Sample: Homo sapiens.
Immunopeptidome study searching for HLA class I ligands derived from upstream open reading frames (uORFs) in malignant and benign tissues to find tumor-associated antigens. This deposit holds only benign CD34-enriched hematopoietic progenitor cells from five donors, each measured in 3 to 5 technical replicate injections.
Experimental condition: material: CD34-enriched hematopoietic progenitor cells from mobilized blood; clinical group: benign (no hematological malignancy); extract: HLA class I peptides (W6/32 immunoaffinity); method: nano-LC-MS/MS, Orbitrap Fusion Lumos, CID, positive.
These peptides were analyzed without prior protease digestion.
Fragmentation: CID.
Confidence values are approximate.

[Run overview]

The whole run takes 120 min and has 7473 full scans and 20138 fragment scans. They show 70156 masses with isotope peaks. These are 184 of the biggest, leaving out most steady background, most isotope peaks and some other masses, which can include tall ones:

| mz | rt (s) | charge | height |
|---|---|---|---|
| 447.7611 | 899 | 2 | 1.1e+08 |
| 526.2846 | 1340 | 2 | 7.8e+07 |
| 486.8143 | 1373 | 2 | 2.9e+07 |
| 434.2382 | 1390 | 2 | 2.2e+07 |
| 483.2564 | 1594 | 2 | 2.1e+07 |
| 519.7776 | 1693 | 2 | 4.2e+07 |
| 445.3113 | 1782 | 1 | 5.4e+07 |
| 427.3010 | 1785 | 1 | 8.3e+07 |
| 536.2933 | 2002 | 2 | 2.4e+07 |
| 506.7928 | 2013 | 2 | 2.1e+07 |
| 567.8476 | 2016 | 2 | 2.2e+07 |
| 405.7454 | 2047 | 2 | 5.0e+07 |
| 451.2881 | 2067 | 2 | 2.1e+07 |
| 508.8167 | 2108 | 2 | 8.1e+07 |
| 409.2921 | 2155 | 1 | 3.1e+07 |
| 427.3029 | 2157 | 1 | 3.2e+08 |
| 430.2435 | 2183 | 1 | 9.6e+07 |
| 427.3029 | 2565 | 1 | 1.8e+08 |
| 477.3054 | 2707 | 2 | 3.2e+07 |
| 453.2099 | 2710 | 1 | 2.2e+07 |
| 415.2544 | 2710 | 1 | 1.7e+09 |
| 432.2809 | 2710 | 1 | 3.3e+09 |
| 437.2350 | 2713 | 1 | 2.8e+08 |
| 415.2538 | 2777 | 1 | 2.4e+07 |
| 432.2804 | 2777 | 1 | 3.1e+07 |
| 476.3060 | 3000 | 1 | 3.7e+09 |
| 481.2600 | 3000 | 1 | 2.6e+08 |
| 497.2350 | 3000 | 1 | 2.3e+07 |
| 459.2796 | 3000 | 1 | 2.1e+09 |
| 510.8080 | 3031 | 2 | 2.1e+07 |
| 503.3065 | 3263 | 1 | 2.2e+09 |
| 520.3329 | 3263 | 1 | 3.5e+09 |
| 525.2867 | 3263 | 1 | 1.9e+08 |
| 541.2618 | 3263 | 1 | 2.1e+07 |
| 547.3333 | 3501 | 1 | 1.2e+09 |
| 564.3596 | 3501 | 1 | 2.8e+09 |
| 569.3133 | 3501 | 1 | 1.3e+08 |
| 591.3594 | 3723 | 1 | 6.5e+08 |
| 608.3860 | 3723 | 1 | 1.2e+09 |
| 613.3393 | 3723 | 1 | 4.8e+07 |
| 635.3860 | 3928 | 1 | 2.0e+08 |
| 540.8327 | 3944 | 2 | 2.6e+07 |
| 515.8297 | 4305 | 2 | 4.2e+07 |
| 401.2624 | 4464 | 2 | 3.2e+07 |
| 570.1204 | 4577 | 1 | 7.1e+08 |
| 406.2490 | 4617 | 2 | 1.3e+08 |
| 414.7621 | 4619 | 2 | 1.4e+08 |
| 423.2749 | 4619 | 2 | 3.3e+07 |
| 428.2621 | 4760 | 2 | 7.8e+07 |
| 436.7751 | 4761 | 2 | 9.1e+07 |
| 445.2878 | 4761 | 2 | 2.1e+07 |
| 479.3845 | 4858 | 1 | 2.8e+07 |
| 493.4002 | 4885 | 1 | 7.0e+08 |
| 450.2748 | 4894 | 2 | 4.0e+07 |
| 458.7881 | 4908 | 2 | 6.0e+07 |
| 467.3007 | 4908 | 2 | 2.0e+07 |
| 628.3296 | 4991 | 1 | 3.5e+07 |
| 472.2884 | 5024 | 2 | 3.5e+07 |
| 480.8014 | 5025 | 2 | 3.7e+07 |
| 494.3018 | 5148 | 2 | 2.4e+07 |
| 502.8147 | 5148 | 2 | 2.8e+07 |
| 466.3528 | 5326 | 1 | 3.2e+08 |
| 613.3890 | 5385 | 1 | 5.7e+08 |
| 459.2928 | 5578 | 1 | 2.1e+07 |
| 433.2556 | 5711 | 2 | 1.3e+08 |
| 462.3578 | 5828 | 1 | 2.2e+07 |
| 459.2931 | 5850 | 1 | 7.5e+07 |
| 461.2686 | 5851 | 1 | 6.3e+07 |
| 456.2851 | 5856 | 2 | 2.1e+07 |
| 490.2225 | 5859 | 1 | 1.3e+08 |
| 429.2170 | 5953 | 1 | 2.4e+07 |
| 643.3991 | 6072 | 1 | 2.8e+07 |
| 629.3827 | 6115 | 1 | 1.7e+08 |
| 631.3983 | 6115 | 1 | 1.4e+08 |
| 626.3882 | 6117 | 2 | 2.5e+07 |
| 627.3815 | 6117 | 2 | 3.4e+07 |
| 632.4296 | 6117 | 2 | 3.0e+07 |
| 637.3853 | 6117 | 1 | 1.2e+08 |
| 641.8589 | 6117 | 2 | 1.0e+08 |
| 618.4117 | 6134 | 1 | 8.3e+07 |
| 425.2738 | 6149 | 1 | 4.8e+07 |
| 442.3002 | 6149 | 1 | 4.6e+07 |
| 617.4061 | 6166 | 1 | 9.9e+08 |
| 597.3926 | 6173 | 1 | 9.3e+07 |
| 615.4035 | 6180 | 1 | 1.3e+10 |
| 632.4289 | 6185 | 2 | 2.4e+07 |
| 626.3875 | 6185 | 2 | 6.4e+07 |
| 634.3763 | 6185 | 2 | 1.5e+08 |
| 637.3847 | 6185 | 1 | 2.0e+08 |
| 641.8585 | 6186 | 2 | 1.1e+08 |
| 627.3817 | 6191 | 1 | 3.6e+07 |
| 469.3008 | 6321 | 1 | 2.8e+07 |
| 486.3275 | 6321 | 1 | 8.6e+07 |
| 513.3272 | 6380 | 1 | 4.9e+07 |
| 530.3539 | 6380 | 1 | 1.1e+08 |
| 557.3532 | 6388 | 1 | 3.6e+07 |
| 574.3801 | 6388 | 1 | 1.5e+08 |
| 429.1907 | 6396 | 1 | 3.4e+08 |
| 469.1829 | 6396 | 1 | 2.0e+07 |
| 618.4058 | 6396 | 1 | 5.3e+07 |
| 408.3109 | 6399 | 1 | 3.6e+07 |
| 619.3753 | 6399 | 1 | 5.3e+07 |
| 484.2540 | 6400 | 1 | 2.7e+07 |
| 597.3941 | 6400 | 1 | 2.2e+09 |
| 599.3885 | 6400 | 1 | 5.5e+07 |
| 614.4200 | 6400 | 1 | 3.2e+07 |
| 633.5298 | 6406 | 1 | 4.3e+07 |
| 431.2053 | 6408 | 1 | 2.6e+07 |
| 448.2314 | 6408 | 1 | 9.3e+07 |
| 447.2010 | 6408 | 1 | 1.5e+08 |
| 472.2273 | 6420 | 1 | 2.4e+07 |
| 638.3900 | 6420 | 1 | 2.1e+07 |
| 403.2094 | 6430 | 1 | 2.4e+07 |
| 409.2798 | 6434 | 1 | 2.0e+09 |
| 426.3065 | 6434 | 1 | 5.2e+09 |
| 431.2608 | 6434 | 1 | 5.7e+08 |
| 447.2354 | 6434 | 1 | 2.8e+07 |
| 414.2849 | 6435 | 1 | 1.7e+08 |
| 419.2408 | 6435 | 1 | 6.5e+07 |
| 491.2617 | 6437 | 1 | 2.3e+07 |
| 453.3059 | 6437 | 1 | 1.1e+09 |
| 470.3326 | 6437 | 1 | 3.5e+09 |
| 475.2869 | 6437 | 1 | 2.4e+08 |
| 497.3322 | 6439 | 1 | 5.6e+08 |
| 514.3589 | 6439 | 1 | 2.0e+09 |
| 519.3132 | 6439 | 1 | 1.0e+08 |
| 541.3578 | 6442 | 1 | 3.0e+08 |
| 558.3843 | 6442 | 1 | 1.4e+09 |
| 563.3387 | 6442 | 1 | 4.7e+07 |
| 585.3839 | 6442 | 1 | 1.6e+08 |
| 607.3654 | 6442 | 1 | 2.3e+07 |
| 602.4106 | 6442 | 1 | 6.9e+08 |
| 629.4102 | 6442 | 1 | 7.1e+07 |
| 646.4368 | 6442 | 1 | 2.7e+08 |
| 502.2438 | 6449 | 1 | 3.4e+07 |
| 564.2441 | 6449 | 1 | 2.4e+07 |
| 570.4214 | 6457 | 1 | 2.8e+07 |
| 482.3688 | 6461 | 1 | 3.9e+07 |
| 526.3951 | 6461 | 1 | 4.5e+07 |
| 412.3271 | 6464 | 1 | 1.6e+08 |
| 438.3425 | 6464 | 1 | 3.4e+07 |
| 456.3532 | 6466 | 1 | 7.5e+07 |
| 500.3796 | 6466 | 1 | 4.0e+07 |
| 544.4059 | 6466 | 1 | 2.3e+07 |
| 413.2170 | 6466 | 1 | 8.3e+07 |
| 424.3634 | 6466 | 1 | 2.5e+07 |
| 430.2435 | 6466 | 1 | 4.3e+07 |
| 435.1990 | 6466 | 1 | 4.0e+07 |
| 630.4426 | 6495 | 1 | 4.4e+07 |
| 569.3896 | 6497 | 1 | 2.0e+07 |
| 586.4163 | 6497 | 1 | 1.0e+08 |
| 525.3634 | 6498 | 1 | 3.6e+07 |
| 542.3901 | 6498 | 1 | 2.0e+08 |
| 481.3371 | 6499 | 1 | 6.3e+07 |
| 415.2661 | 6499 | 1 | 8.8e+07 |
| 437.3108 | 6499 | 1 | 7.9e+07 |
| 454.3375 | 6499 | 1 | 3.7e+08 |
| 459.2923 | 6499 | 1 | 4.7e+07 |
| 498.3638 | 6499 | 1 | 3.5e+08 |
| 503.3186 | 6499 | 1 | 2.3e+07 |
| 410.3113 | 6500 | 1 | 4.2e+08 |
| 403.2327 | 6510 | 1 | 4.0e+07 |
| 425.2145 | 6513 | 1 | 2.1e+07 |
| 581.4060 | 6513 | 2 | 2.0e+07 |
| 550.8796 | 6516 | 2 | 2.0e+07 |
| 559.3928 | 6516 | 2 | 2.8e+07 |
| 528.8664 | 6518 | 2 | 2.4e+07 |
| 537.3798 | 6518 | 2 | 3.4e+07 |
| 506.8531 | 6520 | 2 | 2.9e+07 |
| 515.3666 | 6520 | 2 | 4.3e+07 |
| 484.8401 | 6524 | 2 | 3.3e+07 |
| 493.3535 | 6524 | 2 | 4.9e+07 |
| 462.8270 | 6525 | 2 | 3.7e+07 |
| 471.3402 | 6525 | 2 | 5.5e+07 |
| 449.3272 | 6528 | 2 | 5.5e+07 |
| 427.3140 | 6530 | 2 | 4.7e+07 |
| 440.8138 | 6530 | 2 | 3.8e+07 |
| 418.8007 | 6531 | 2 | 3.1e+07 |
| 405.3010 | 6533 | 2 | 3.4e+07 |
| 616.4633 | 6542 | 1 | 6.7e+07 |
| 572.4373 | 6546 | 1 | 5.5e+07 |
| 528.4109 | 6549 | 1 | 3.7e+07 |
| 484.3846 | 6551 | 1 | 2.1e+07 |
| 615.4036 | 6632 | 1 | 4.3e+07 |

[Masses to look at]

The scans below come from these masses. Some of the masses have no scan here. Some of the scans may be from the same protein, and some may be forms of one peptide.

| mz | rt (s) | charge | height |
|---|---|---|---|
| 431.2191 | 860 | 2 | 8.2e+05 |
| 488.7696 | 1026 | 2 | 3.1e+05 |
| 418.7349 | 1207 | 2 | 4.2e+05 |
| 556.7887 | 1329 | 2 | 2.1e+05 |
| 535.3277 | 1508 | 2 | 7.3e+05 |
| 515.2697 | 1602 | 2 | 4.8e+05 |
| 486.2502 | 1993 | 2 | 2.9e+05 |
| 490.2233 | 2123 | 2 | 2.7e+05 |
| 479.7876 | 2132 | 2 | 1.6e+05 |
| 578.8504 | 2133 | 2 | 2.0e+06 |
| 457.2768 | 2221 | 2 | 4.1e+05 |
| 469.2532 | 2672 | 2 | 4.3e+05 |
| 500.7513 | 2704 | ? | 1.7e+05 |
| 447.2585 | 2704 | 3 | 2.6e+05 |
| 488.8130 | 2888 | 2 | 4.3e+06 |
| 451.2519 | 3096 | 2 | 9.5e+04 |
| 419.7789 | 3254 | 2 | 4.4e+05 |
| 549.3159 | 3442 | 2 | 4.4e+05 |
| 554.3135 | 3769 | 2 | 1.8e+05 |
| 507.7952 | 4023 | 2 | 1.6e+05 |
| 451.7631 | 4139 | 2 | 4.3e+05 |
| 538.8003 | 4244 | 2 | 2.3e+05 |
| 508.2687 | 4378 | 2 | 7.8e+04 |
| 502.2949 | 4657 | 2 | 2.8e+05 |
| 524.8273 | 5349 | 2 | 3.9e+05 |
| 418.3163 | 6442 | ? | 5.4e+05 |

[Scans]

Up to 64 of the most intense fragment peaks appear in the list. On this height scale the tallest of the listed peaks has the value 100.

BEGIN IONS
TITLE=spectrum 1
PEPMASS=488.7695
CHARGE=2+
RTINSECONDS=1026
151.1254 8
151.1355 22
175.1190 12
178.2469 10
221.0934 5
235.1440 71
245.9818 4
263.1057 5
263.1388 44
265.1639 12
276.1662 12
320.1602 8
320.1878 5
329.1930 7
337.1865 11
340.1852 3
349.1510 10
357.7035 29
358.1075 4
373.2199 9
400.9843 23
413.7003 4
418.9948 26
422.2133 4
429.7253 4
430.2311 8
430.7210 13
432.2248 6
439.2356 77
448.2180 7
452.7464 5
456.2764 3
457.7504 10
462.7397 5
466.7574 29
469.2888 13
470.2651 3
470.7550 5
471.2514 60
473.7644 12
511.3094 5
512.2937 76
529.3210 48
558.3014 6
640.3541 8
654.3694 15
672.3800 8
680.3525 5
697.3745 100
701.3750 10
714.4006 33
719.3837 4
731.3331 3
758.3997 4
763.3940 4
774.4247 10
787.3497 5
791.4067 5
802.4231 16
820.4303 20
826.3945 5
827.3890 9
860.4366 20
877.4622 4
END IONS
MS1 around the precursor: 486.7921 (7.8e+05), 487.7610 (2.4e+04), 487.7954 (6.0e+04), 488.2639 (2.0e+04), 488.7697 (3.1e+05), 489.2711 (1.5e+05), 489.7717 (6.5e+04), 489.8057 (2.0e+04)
Leading candidate: VYGQPRTR
Match probability: 99%
From: Serine palmitoyltransferase 2 (SPTLC2, O15270)
Annotation: {"697.3745": "y6-NH3", "439.2356": "y7++", "512.2937": "y4-NH3", "235.1440": "a2", "529.3210": "y4", "263.1388": "b2", "714.4006": "y6", "357.7035": "y6++", "860.4366": "y7-NH3", "802.4231": "b7", "430.7210": "y7-NH3++", "175.1190": "y1", "276.1662": "y2", "265.1639": "y4++", "349.1510": "int YGQ", "774.4247": "a7", "701.3750": "b6", "320.1602": "b3", "430.2311": "y7-H2O++", "640.3541": "y5-NH3", "329.1930": "y5++", "448.2180": "b4", "511.3094": "y4-H2O", "320.1878": "y5-H2O++", "221.0934": "int YG", "877.4622": "y7"}

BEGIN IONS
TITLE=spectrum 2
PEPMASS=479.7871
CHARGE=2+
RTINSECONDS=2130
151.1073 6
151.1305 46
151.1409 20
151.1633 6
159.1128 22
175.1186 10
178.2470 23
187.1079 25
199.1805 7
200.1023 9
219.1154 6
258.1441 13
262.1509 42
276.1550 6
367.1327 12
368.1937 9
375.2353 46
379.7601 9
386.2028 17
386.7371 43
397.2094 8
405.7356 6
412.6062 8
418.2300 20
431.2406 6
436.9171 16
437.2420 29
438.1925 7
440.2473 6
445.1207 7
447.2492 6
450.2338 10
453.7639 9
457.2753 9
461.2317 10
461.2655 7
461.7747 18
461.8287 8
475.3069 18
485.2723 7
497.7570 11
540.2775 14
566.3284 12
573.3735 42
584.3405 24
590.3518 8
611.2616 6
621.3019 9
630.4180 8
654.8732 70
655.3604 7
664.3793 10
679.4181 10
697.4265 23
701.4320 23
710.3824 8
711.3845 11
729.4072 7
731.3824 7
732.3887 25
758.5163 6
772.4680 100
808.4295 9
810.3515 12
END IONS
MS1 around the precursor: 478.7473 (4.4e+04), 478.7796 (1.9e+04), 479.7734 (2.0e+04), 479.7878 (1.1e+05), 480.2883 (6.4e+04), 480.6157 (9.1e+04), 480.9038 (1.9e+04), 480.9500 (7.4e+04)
Leading candidate: SVAQVVLSR
Match probability: 99%
From: Aquaporin-3 (AQP3, Q92482)
Annotation: {"772.4680": "y7", "375.2353": "y3", "386.7371": "y7++", "573.3735": "y5", "262.1509": "y2", "187.1079": "b2", "584.3405": "b6", "701.4320": "y6", "697.4265": "b7", "159.1128": "a2", "386.2028": "b4", "258.1441": "b3", "566.3284": "b6-H2O", "679.4181": "b7-H2O", "175.1186": "y1", "200.1023": "int AQ", "457.2753": "y4-NH3", "368.1937": "b4-H2O", "485.2723": "b5"}

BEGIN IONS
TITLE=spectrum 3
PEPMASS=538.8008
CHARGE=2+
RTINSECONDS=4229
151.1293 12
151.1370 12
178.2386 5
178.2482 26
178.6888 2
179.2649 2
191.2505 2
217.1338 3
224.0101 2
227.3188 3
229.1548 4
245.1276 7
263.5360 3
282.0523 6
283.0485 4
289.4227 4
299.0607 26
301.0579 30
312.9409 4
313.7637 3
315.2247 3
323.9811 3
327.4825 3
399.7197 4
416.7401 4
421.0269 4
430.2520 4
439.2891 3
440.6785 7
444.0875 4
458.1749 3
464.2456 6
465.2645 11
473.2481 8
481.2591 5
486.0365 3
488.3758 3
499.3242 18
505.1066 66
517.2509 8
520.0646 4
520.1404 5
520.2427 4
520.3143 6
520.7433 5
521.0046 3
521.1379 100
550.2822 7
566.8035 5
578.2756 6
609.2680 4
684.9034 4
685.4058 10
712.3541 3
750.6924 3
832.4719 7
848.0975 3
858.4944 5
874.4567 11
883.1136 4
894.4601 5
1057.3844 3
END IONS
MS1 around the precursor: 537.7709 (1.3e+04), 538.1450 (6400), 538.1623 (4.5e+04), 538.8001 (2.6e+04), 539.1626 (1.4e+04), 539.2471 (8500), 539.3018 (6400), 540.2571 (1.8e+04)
Leading candidate: FPFWPAKAL
Match probability: 99%
From: MYND-type zinc finger-containing chromatin reader ZMYND8 (ZMYND8, Q9ULU4)
Annotation: {"499.3242": "y5", "465.2645": "y8++", "874.4567": "b7", "685.4058": "y6", "473.2481": "b8++", "245.1276": "b2", "832.4719": "y7", "550.2822": "a4", "578.2756": "b4", "464.2456": "b8-H2O++", "416.7401": "y7++", "217.1338": "a2"}

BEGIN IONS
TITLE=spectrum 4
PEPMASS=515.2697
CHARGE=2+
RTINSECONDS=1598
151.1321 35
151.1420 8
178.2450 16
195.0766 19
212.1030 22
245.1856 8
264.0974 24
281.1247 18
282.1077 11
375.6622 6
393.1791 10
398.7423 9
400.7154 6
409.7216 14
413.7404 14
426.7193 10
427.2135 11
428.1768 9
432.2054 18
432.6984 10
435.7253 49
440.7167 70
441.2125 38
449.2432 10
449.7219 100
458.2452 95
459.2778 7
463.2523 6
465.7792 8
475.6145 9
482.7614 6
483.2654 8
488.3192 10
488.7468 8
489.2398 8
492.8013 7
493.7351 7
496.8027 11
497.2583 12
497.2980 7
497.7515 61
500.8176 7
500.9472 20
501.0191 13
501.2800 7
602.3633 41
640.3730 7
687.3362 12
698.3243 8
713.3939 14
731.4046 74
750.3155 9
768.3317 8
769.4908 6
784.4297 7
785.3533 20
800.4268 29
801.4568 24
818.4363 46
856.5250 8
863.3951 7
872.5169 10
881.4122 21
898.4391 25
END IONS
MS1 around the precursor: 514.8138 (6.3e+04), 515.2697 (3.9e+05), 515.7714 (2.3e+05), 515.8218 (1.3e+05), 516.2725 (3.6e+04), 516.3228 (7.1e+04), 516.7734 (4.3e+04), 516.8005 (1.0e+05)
Leading candidate: NPSENRSLL
Match probability: 99%
From: Angiomotin (AMOT, Q4VCS5)
Annotation: {"449.7219": "b8++", "458.2452": "y8++", "731.4046": "y6", "440.7167": "b8-H2O++", "818.4363": "y7", "602.3633": "y5", "441.2125": "b8-NH3++", "800.4268": "y7-H2O", "898.4391": "b8", "212.1030": "b2", "881.4122": "b8-NH3", "785.3533": "b7", "195.0766": "b2-NH3", "281.1247": "b3-H2O", "713.3939": "y6-H2O", "409.7216": "y7++", "282.1077": "b3-NH3", "449.2432": "y8-H2O++", "393.1791": "b7++", "488.3192": "y4", "428.1768": "b4", "245.1856": "y2", "768.3317": "b7-NH3", "698.3243": "b6", "400.7154": "y7-H2O++"}

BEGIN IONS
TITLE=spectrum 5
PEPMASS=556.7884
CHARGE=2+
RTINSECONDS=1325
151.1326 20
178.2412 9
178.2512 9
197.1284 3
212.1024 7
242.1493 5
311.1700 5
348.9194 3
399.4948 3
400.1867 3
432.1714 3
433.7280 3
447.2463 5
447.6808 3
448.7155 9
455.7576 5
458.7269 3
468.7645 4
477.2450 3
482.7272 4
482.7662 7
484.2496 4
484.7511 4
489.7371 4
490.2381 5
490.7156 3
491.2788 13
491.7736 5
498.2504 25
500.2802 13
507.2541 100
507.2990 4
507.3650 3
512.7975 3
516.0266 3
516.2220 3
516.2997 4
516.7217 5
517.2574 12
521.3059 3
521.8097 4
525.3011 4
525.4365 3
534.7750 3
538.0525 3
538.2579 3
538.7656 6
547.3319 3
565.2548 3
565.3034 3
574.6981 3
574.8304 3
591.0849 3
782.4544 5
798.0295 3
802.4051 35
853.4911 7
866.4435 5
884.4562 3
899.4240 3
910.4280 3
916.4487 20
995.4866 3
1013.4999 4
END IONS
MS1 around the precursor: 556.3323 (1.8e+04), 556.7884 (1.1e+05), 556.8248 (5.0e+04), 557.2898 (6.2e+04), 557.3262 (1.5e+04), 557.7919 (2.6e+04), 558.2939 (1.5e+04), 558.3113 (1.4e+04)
Leading candidate: VPNPRTSNEV
Match probability: 99%
From: SNW domain-containing protein 1 (SNW1, Q13573)
Annotation: {"507.2541": "y9++", "802.4051": "y7", "498.2504": "b9++", "916.4487": "y8", "212.1024": "int PN", "490.2381": "b9-NH3++ iso1", "866.4435": "b8", "311.1700": "b3", "489.7371": "b9-NH3++", "1013.4999": "y9", "458.7269": "y8++", "197.1284": "b2", "995.4866": "b9", "433.7280": "b8++", "899.4240": "y8-NH3", "432.1714": "int TSNE"}

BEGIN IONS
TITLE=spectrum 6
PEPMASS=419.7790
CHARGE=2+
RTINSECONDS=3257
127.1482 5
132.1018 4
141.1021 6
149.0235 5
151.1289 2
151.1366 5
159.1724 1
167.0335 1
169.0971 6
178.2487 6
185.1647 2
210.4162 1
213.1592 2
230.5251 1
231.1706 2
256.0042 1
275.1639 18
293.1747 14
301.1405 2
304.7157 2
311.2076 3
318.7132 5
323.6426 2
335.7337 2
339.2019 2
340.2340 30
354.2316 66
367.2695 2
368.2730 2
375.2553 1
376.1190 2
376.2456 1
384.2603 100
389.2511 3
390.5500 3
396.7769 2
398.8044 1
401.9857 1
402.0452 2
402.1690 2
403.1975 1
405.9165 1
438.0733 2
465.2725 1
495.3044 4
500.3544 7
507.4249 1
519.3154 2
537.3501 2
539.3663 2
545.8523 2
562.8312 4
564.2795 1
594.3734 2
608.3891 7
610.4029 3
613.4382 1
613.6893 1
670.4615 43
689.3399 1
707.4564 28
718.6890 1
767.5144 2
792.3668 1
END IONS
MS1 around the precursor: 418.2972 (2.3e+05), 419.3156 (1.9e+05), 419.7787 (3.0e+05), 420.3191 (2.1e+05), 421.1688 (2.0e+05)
Leading candidate: APGLRLVL
Match probability: 99%
From: Kelch-like protein 42 (KLHL42, Q9P2K6)
Annotation: {"384.2603": "y7++", "354.2316": "b7++", "670.4615": "y6", "707.4564": "b7", "500.3544": "y4", "608.3891": "b6", "141.1021": "a2", "169.0971": "b2", "495.3044": "b5", "132.1018": "y1", "311.2076": "a4", "231.1706": "y2", "213.1592": "y2-H2O", "767.5144": "y7", "537.3501": "int PGLRL", "335.7337": "y6++", "339.2019": "b4", "613.4382": "y5"}

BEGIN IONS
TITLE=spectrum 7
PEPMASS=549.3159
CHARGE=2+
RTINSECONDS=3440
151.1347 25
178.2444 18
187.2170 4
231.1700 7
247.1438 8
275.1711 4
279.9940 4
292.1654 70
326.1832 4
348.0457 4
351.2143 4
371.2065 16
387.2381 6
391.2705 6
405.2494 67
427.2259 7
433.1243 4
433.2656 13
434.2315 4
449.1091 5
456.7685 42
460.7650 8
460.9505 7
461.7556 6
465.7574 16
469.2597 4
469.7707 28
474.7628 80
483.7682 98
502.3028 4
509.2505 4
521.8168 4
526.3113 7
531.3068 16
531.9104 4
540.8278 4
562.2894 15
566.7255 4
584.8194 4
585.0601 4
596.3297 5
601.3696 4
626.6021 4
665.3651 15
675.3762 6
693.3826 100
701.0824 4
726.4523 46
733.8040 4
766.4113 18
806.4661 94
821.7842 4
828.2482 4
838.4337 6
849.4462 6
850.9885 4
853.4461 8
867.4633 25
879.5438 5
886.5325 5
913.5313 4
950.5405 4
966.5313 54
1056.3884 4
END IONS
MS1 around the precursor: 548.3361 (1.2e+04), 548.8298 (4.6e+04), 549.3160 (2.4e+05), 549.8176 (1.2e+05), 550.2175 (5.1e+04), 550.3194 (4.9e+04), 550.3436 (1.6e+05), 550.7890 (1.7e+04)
Leading candidate: YKIPYTTVL
Match probability: 99%
From: FACT complex subunit SSRP1 (SSRP1, Q08945)
Annotation: {"693.3826": "y6", "483.7682": "b8++", "806.4661": "y7", "474.7628": "b8-H2O++", "292.1654": "b2", "405.2494": "b3", "966.5313": "b8", "867.4633": "b7", "766.4113": "b6", "665.3651": "b5", "562.2894": "int PYTTV", "433.2656": "y4", "231.1700": "y2", "849.4462": "b7-H2O", "387.2381": "b3-H2O", "675.3762": "y6-H2O", "596.3297": "y5", "502.3028": "b4", "434.2315": "b7++"}

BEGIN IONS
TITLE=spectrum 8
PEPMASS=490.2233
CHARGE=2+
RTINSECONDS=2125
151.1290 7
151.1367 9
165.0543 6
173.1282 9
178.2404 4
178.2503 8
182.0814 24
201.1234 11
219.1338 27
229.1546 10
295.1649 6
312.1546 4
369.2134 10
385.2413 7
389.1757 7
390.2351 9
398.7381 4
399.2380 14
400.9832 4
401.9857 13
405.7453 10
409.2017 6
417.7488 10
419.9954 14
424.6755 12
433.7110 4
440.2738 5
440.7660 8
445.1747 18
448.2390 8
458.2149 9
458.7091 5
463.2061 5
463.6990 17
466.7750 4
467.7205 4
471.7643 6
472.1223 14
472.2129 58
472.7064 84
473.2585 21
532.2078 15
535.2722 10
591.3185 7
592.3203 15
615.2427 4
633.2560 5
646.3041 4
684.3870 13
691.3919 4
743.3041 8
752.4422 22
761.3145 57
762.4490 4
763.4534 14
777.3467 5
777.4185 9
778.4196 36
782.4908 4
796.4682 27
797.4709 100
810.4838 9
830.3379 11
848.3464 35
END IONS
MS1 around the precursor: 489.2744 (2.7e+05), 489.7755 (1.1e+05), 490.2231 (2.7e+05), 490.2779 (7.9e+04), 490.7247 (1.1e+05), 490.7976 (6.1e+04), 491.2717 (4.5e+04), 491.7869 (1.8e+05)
Leading candidate: SPMESTQSL
Match probability: 99%
From: Rab11 family-interacting protein 4 (RAB11FIP4, Q86YS3)
Annotation: {"761.3145": "b7", "848.3464": "b8", "219.1338": "y2", "445.1747": "b4", "532.2078": "b5", "201.1234": "y2-H2O", "830.3379": "b8-H2O", "535.2722": "y5", "448.2390": "y4", "743.3041": "b7-H2O", "777.3467": "y7-H2O", "633.2560": "b6", "646.3041": "y6-H2O", "615.2427": "b6-H2O"}

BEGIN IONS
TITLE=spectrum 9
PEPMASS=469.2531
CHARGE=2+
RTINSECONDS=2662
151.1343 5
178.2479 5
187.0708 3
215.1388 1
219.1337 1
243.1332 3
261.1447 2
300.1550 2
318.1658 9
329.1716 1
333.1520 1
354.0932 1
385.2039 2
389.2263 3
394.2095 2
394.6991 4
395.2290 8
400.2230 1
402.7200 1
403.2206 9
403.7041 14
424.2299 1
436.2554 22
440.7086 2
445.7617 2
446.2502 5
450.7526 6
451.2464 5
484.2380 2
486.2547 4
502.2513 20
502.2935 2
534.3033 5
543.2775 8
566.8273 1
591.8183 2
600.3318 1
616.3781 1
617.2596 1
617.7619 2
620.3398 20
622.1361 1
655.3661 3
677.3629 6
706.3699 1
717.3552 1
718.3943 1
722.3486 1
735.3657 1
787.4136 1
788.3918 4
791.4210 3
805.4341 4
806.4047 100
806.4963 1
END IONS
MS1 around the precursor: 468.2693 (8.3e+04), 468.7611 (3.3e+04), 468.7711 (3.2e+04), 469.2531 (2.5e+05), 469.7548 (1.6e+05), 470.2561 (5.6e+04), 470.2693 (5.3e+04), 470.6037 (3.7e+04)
Leading candidate: IPPSGPAGEL
Match probability: 98%
From: Nucleobindin-2 (NUCB2, P80303)
Annotation: {"806.4047": "b9", "620.3398": "b7", "318.1658": "y3", "395.2290": "b4", "543.2775": "y6", "677.3629": "b8", "788.3918": "b9-H2O", "486.2547": "y5", "243.1332": "y2-H2O", "187.0708": "int GE", "300.1550": "y3-H2O", "261.1447": "y2"}

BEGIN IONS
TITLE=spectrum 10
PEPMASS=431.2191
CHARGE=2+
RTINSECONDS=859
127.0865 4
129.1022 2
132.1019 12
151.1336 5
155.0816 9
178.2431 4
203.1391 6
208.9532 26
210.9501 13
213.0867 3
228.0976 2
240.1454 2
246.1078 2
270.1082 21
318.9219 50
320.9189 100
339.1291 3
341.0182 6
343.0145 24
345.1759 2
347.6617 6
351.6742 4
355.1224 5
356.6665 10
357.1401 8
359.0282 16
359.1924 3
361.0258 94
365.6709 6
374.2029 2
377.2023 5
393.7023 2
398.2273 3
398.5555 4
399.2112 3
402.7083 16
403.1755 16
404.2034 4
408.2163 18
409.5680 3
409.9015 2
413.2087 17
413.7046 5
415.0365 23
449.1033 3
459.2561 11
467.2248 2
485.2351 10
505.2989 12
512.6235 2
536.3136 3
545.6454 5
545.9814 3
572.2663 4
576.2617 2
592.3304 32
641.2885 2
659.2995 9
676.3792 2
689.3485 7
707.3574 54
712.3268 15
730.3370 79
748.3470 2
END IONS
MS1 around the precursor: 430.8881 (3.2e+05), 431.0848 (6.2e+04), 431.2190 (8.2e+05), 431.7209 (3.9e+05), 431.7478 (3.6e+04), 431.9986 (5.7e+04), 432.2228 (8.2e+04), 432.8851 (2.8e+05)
Leading candidate: GPDSKSSAL
Match probability: 99%
From: Neutrophil cytosol factor 4 (NCF4, Q15080)
Annotation: {"730.3370": "b8", "707.3574": "y7", "592.3304": "y6", "270.1082": "b3", "402.7083": "y8++", "712.3268": "b8-H2O", "505.2989": "y5", "132.1019": "y1", "485.2351": "b5", "356.6665": "b8-H2O++", "155.0816": "b2", "659.2995": "b7", "357.1401": "b4", "689.3485": "y7-H2O", "203.1391": "y2", "365.6709": "b8++", "377.2023": "y4", "572.2663": "b6", "127.0865": "a2", "339.1291": "b4-H2O", "359.1924": "y4-H2O", "213.0867": "int PD", "641.2885": "b7-H2O", "374.2029": "int KSSA", "467.2248": "b5-H2O", "228.0976": "int SSA-H2O", "393.7023": "y8-H2O++", "345.1759": "y7-H2O++", "246.1078": "int SSA"}

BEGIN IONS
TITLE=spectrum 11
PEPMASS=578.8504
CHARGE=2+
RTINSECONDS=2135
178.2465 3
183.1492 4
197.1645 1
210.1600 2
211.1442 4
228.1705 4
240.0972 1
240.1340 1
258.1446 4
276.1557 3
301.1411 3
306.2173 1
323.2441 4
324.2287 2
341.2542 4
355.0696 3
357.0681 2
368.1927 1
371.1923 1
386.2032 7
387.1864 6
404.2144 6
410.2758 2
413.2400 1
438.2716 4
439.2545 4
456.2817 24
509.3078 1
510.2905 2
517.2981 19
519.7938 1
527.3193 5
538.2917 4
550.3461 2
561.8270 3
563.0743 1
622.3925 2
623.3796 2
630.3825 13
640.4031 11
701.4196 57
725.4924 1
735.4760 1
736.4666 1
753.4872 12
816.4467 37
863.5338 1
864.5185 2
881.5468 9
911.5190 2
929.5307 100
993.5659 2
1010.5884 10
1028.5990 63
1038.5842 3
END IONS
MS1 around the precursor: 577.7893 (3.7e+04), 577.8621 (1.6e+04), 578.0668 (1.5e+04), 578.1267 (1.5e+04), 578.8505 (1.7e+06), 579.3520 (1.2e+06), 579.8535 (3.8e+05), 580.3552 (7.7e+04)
Leading candidate: KVLDAIIQEK
Match probability: 99%
From: Structural maintenance of chromosomes protein 4 (SMC4, Q9NTJ3)
Annotation: {"929.5307": "y8", "1028.5990": "y9", "701.4196": "y6", "816.4467": "y7", "456.2817": "b4", "517.2981": "y4", "630.3825": "y5", "753.4872": "b7", "640.4031": "b6", "1010.5884": "b9", "881.5468": "b8", "386.2032": "y3-H2O", "387.1864": "y3-NH3", "404.2144": "y3", "527.3193": "b5", "341.2542": "b3", "439.2545": "b4-NH3", "438.2716": "b4-H2O", "258.1446": "y2-H2O", "323.2441": "b3-H2O", "228.1705": "b2", "211.1442": "b2-NH3", "276.1557": "y2", "324.2287": "b3-NH3", "864.5185": "b8-NH3", "993.5659": "b9-NH3", "623.3796": "b6-NH3", "510.2905": "b5-NH3", "911.5190": "y8-H2O", "210.1600": "b2-H2O", "622.3925": "b6-H2O", "736.4666": "b7-NH3", "509.3078": "b5-H2O", "725.4924": "a7", "735.4760": "b7-H2O", "413.2400": "int LDAI", "371.1923": "int IQE", "863.5338": "b8-H2O"}

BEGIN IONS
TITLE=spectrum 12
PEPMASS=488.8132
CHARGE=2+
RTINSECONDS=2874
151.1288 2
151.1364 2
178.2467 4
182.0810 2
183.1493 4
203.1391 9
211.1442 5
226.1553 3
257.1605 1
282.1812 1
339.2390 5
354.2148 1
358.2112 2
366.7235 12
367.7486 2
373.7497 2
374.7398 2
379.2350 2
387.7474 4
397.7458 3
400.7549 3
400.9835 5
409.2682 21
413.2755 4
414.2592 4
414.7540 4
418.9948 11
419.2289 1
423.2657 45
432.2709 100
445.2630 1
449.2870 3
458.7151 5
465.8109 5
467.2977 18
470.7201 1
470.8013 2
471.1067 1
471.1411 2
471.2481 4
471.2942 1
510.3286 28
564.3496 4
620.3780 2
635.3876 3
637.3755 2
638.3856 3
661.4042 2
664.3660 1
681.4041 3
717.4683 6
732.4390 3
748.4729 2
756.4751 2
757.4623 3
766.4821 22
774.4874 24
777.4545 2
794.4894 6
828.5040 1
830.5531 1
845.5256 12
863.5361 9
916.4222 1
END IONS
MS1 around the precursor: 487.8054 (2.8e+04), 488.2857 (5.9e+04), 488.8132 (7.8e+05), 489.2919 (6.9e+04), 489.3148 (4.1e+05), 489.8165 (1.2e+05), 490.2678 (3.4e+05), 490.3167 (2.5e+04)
Leading candidate: LPKQPPLAL
Match probability: 99%
From: Ran-binding protein 9 (RANBP9, Q96S59)
Annotation: {"432.2709": "y8++", "423.2657": "b8++", "510.3286": "y5", "774.4874": "b7", "766.4821": "y7", "467.2977": "b4", "845.5256": "b8", "203.1391": "y2", "863.5361": "y8", "339.2390": "b3", "211.1442": "b2", "414.2592": "b8-H2O++", "387.7474": "b7++", "414.7540": "b8-NH3++", "564.3496": "b5", "183.1493": "a2", "413.2755": "y4", "226.1553": "int PK", "449.2870": "b4-H2O", "757.4623": "b7-NH3", "638.3856": "y6", "756.4751": "b7-H2O", "379.2350": "b7-NH3++", "661.4042": "b6", "257.1605": "int KQ", "282.1812": "int PLA", "354.2148": "int PKQ", "828.5040": "b8-NH3"}

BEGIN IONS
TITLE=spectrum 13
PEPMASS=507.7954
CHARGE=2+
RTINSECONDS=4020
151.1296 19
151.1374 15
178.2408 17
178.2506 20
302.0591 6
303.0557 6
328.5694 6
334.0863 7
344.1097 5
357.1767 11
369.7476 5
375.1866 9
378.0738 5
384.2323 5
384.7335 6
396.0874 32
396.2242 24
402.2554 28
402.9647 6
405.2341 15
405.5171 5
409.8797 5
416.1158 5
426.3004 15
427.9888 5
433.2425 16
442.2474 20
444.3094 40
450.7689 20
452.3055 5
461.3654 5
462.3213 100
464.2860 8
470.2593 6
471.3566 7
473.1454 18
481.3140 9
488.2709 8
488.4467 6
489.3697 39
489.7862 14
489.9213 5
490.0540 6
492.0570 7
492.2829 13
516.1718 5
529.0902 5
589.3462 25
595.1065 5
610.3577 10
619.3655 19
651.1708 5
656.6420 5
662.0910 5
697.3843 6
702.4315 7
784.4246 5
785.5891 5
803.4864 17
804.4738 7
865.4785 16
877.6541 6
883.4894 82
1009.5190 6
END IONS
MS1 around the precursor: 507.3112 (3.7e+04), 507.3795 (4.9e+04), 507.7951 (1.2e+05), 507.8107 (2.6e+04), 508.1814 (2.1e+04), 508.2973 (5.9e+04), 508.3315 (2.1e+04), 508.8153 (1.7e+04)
Leading candidate: APNILTSSVL
Match probability: 99%
From: Transcriptional activator Myb (MYB, P10242)
Annotation: {"883.4894": "b9", "396.2242": "b4", "619.3655": "y6", "865.4785": "b9-H2O", "405.2341": "y4", "492.2829": "b5-NH3", "610.3577": "b6", "375.1866": "int TSSV", "488.2709": "y5-H2O", "697.3843": "b7", "784.4246": "b8"}

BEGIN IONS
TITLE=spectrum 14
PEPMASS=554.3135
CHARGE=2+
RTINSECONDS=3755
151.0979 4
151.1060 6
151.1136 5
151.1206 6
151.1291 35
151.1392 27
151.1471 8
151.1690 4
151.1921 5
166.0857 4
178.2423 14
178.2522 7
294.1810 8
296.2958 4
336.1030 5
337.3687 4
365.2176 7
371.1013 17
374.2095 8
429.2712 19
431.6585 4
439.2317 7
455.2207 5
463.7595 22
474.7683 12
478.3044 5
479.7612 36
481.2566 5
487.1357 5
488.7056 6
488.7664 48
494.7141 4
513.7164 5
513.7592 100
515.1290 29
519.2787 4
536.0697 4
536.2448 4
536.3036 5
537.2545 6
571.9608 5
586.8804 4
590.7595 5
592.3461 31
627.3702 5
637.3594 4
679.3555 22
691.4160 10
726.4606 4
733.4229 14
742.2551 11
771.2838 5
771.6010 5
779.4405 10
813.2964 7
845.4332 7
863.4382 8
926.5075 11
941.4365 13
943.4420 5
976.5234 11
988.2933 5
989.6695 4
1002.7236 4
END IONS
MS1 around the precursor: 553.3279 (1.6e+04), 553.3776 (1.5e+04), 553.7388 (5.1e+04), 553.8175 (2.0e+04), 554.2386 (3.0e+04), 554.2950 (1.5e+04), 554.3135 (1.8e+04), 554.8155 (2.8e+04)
Leading candidate: VPHFPTPSIL
Match probability: 90%
From: Protein transport protein Sec16A (SEC16A, O15027)
Annotation: {"488.7664": "b9++", "479.7612": "b9-H2O++", "679.3555": "b6", "429.2712": "y4", "976.5234": "b9", "863.4382": "b8", "845.4332": "b8-H2O", "481.2566": "b4", "627.3702": "y6"}

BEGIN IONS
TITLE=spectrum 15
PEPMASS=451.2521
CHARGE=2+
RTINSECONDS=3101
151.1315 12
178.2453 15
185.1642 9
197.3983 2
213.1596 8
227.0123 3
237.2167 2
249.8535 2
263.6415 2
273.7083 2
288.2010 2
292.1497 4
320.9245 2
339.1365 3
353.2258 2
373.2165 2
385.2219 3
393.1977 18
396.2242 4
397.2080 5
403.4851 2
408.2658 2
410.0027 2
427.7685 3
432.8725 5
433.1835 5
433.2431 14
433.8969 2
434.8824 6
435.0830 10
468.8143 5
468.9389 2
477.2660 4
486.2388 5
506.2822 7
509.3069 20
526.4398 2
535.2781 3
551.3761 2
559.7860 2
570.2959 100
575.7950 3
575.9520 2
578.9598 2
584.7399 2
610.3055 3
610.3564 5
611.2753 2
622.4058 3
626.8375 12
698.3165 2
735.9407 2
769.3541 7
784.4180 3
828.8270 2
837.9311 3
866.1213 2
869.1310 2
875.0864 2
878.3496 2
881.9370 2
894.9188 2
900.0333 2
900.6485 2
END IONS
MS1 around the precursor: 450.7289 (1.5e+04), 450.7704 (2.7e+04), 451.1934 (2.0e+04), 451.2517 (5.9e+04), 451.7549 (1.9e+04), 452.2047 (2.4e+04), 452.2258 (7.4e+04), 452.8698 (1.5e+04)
Compared with scan 13, this peptide measures about 113.09 Da lighter. Recurring here: scan 13's b4, b6 and b8. Moved by the same mass: scan 13's y4 to 292.1497 (y3 here), y6 to 506.2822 (y5 here).
Leading candidate: APNILTSSV
Match probability: 95%
From: Transcriptional activator Myb (MYB, P10242)
Annotation: {"509.3069": "b5", "393.1977": "y4", "506.2822": "y5", "610.3564": "b6", "396.2242": "b4", "292.1497": "y3", "784.4180": "b8"}

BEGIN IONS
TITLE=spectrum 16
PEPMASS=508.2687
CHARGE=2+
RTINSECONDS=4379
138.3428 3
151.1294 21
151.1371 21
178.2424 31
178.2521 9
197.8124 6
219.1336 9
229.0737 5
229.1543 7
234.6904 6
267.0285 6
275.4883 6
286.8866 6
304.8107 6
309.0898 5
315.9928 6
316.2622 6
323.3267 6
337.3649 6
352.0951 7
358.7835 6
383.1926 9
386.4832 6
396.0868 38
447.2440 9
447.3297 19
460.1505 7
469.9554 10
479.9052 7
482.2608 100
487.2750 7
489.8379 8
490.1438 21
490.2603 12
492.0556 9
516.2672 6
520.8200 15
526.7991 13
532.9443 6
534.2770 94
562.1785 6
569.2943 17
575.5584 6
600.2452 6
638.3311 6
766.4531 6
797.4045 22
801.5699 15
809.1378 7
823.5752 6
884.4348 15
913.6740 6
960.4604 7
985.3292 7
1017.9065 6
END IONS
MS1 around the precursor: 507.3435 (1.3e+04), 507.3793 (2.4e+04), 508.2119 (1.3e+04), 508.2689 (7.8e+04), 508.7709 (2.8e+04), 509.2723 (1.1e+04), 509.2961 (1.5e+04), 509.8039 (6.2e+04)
Leading candidate: GPIDVSDLSL
Match probability: 99%
From: Nuclear factor erythroid 2-related factor 2 (NFE2L2, Q16236)
Annotation: {"482.2608": "b5", "534.2770": "y5", "797.4045": "b8", "569.2943": "b6", "884.4348": "b9", "383.1926": "b4", "447.2440": "y4", "219.1336": "y2", "516.2672": "y5-H2O"}

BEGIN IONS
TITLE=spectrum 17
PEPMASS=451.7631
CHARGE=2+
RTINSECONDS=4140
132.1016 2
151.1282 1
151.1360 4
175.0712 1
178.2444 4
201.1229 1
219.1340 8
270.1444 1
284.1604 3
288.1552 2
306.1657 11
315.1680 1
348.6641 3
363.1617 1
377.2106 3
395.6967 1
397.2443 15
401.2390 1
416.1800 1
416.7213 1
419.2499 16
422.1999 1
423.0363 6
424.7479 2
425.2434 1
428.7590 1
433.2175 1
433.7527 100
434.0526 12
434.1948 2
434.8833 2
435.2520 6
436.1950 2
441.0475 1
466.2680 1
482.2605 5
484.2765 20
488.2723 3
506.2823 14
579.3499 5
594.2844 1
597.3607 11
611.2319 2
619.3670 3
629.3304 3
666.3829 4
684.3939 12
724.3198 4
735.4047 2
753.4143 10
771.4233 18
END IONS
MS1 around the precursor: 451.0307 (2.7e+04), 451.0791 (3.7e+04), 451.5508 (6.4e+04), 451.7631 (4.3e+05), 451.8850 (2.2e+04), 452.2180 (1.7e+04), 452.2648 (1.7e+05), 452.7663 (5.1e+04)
Leading candidate: SPVLSLSSL
Match probability: 99%
From: Tapasin (TAPBP, O15533)
Annotation: {"484.2765": "b5", "771.4233": "b8", "419.2499": "y4", "397.2443": "b4", "506.2823": "y5", "684.3939": "b7", "306.1657": "y3", "597.3607": "b6", "753.4143": "b8-H2O", "219.1340": "y2", "579.3499": "b6-H2O", "666.3829": "b7-H2O", "284.1604": "b3", "488.2723": "y5-H2O", "619.3670": "y6", "132.1016": "y1", "288.1552": "y3-H2O", "201.1229": "y2-H2O", "466.2680": "b5-H2O", "401.2390": "y4-H2O", "175.0712": "int SS"}

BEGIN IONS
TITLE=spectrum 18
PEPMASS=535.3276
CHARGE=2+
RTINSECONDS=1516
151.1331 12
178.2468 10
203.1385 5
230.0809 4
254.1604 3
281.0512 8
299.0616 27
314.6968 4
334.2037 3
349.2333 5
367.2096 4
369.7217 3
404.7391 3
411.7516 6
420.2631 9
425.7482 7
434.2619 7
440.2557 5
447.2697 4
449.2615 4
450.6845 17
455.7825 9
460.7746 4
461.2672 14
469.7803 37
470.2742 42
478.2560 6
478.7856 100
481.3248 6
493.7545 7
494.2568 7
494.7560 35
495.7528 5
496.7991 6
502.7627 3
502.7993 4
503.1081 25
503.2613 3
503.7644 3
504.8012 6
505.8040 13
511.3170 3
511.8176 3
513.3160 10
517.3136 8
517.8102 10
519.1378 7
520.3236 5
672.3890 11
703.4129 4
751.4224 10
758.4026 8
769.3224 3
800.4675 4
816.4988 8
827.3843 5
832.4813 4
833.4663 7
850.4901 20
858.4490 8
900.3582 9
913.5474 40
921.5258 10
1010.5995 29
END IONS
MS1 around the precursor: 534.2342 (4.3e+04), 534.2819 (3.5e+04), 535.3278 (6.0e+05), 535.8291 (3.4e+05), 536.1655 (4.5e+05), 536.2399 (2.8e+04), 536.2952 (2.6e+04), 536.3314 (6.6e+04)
Leading candidate: RPLVSASALR
Match probability: 55%
Also possible: PRLVSIAGTR - 15%; another sequence or form - 30%
The fragments do not clearly separate these candidates.
From: Adenylyltransferase and sulfurtransferase MOCS3 (MOCS3, O95396), if the peptide is right
Annotation (best match): {"913.5474": "y9", "816.4988": "y8", "517.3136": "y5", "349.2333": "b3-H2O", "703.4129": "y7", "254.1604": "b2"}

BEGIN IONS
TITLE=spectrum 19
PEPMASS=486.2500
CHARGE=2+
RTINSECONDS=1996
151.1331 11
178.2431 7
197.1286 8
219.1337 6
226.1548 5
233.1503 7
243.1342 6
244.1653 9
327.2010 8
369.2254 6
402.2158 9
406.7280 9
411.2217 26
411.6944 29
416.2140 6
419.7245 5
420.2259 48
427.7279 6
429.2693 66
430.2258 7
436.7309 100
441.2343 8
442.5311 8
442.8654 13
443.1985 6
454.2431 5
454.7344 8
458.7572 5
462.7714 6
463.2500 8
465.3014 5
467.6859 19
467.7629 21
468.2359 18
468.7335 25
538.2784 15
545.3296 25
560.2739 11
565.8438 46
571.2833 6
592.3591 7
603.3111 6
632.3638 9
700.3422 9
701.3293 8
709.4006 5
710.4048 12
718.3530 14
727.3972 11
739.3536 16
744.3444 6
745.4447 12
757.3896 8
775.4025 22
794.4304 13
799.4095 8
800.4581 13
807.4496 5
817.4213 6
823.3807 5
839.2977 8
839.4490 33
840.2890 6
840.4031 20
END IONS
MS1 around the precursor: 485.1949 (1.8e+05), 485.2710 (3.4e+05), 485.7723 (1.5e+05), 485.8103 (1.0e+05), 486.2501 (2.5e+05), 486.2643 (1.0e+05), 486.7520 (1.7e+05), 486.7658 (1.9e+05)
Leading candidate: GPVFHSNTL
Match probability: 99%
From: Angiomotin (AMOT, Q4VCS5)
Annotation: {"411.6944": "b8-H2O++", "840.4031": "b8", "739.3536": "b7", "538.2784": "b5", "718.3530": "y6", "700.3422": "y6-H2O", "799.4095": "y7-H2O", "701.3293": "y6-NH3", "233.1503": "y2", "817.4213": "y7", "416.2140": "y4-H2O", "571.2833": "y5", "226.1548": "a3", "823.3807": "b8-NH3"}

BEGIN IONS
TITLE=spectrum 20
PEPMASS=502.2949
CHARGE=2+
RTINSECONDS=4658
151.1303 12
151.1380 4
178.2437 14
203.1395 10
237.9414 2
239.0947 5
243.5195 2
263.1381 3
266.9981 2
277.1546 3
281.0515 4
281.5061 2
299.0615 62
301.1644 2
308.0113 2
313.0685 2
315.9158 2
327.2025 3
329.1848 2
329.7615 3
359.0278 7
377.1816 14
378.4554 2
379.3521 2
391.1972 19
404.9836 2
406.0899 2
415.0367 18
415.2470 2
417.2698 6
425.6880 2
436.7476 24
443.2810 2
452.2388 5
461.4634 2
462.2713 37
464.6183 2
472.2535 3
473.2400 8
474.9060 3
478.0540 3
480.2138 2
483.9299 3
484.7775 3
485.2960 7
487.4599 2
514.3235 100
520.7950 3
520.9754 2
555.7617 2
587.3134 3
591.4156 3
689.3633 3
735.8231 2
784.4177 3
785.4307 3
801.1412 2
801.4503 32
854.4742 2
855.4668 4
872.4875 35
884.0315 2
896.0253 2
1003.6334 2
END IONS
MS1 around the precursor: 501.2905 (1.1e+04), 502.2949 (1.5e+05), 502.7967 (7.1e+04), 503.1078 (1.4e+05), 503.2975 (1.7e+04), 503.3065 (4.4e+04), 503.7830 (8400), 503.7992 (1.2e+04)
Leading candidate: YVNLPTIAL
Match probability: 99%
From: Small ribosomal subunit protein uS2B (RPSA2, A0A8I5KQE6) (or a close relative)
Annotation: {"514.3235": "y5", "872.4875": "b8", "801.4503": "b7", "377.1816": "b3", "203.1395": "y2", "473.2400": "b4-NH3", "417.2698": "y4", "855.4668": "b8-NH3", "327.2025": "int VNL", "472.2535": "b4-H2O", "784.4177": "b7-NH3", "587.3134": "b5", "263.1381": "b2", "854.4742": "b8-H2O"}

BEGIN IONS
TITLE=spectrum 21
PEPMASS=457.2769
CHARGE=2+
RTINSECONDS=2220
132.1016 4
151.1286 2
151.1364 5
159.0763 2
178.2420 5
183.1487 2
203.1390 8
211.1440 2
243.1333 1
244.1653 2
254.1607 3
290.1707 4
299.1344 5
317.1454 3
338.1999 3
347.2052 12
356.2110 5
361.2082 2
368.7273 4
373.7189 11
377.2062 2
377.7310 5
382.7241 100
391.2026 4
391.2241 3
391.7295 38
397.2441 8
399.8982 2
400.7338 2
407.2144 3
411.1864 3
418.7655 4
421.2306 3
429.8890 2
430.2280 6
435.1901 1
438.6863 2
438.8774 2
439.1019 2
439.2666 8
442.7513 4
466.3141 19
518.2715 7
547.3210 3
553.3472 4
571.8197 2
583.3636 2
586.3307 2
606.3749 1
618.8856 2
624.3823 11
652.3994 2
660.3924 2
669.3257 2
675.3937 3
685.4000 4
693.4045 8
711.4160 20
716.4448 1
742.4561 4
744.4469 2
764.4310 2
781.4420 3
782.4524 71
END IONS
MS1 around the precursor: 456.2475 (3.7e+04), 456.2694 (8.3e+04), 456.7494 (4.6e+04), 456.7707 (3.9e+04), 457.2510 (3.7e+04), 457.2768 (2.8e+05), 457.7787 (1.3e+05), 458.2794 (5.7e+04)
Leading candidate: RPLVSASAL
Match probability: 99%
From: Adenylyltransferase and sulfurtransferase MOCS3 (MOCS3, O95396)
Annotation: {"382.7241": "b8-H2O++", "782.4524": "b8", "391.7295": "b8++", "711.4160": "b7", "466.3141": "b4", "347.2052": "b7-H2O++", "624.3823": "b6", "203.1390": "y2", "397.2441": "int PLVS", "693.4045": "b7-H2O", "430.2280": "y5-H2O", "356.2110": "b7++", "132.1016": "y1", "290.1707": "y3", "553.3472": "b5", "254.1607": "b2", "317.1454": "int SASA", "211.1440": "int PL", "159.0763": "int SA", "361.2082": "y4", "183.1487": "int PL-CO", "660.3924": "y7", "606.3749": "b6-H2O"}

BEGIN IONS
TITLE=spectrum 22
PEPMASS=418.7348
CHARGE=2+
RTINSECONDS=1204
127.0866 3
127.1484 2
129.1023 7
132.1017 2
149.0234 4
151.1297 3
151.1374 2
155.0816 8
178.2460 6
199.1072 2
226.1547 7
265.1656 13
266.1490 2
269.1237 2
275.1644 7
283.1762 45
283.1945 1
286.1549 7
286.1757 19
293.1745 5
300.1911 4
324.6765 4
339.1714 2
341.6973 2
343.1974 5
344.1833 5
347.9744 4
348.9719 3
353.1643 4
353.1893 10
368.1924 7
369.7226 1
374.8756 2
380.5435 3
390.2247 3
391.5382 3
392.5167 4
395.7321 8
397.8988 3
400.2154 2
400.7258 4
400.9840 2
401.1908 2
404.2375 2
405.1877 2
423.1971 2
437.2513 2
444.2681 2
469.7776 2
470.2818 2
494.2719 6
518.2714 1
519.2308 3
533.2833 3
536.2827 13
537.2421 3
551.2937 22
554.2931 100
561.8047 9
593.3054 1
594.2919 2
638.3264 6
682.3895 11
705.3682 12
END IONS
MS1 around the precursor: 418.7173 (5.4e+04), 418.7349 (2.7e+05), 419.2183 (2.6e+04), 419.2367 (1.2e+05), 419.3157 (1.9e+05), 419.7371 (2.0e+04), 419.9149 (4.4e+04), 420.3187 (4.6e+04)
Leading candidate: GPKPGGGPGL
Match probability: 99%
From: Splicing factor, proline- and glutamine-rich (SFPQ, P23246)
Annotation: {"554.2931": "y7", "283.1762": "b3", "551.2937": "b7", "286.1757": "y3", "265.1656": "b3-H2O", "705.3682": "b9", "682.3895": "y8", "353.1893": "b9++", "155.0816": "b2", "226.1547": "int PK", "494.2719": "b6", "343.1974": "y4", "344.1833": "b9-H2O++", "324.6765": "b8++", "533.2833": "b7-H2O", "390.2247": "y9++", "127.0866": "a2", "341.6973": "y8++", "437.2513": "b5", "266.1490": "b3-NH3", "423.1971": "int PGGGPG", "400.2154": "y5", "132.1017": "y1", "269.1237": "int PGGG"}

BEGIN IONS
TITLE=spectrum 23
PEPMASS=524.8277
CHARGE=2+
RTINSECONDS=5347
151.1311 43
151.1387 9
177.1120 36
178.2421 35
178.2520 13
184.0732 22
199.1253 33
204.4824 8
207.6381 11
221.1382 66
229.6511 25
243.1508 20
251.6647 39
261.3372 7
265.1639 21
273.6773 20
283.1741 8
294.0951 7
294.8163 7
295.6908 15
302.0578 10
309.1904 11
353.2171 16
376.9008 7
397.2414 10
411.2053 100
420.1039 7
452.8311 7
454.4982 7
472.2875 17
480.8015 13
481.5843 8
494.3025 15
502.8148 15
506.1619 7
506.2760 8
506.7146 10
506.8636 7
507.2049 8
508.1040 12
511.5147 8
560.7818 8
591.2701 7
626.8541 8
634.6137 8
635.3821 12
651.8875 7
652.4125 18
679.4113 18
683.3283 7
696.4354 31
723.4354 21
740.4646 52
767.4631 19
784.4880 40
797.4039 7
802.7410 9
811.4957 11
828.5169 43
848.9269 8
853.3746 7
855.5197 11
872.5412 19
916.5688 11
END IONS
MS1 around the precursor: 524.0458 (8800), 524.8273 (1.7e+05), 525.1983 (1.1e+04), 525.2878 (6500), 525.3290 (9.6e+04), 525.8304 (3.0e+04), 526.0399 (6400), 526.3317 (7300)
Leading candidate: no peptide assigned

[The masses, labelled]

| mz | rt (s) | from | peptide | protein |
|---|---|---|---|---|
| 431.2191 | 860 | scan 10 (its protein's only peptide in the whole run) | GPDSKSSAL | NCF4 (rests on one peptide) |
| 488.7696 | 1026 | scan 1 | VYGQPRTR | SPTLC2 |
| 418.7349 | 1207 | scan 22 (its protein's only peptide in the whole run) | GPKPGGGPGL | SFPQ (rests on one peptide) |
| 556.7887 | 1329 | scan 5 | VPNPRTSNEV | SNW1 |
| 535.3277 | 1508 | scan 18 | RPLVSASALR (uncertain) | MOCS3, if the peptide is right |
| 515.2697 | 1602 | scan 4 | NPSENRSLL | AMOT |
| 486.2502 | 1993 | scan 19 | GPVFHSNTL | AMOT |
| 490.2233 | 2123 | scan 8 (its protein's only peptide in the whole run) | SPMESTQSL | RAB11FIP4 (rests on one peptide) |
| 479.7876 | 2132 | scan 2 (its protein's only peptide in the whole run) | SVAQVVLSR | AQP3 (rests on one peptide) |
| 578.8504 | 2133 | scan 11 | KVLDAIIQEK | SMC4 |
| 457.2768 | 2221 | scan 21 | RPLVSASAL | MOCS3 |
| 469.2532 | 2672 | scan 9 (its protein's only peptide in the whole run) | IPPSGPAGEL | NUCB2 (rests on one peptide) |
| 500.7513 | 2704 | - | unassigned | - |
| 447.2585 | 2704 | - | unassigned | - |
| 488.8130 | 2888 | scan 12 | LPKQPPLAL | RANBP9 |
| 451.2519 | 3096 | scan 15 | APNILTSSV | MYB |
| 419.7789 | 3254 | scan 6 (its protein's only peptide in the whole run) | APGLRLVL | KLHL42 (rests on one peptide) |
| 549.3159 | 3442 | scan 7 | YKIPYTTVL | SSRP1 |
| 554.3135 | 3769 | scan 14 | VPHFPTPSIL | SEC16A |
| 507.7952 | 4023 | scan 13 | APNILTSSVL | MYB |
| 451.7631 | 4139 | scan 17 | SPVLSLSSL | TAPBP |
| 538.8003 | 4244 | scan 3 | FPFWPAKAL | ZMYND8 |
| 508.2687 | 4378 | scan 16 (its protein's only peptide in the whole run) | GPIDVSDLSL | NFE2L2 (rests on one peptide) |
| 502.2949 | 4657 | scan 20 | YVNLPTIAL | RPSA2 (or a close relative) |
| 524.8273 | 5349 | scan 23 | unassigned | - |
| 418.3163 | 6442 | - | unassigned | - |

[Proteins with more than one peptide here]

- Scans 4 and 19: 2 peptides of Angiomotin (AMOT, Q4VCS5). These scans cover residues 27-35 and 1054-1062 of its 1084 residues.
- Scans 13 and 15: 2 peptides of Transcriptional activator Myb (MYB, P10242). These scans cover residues 565-574 of its 640 residues.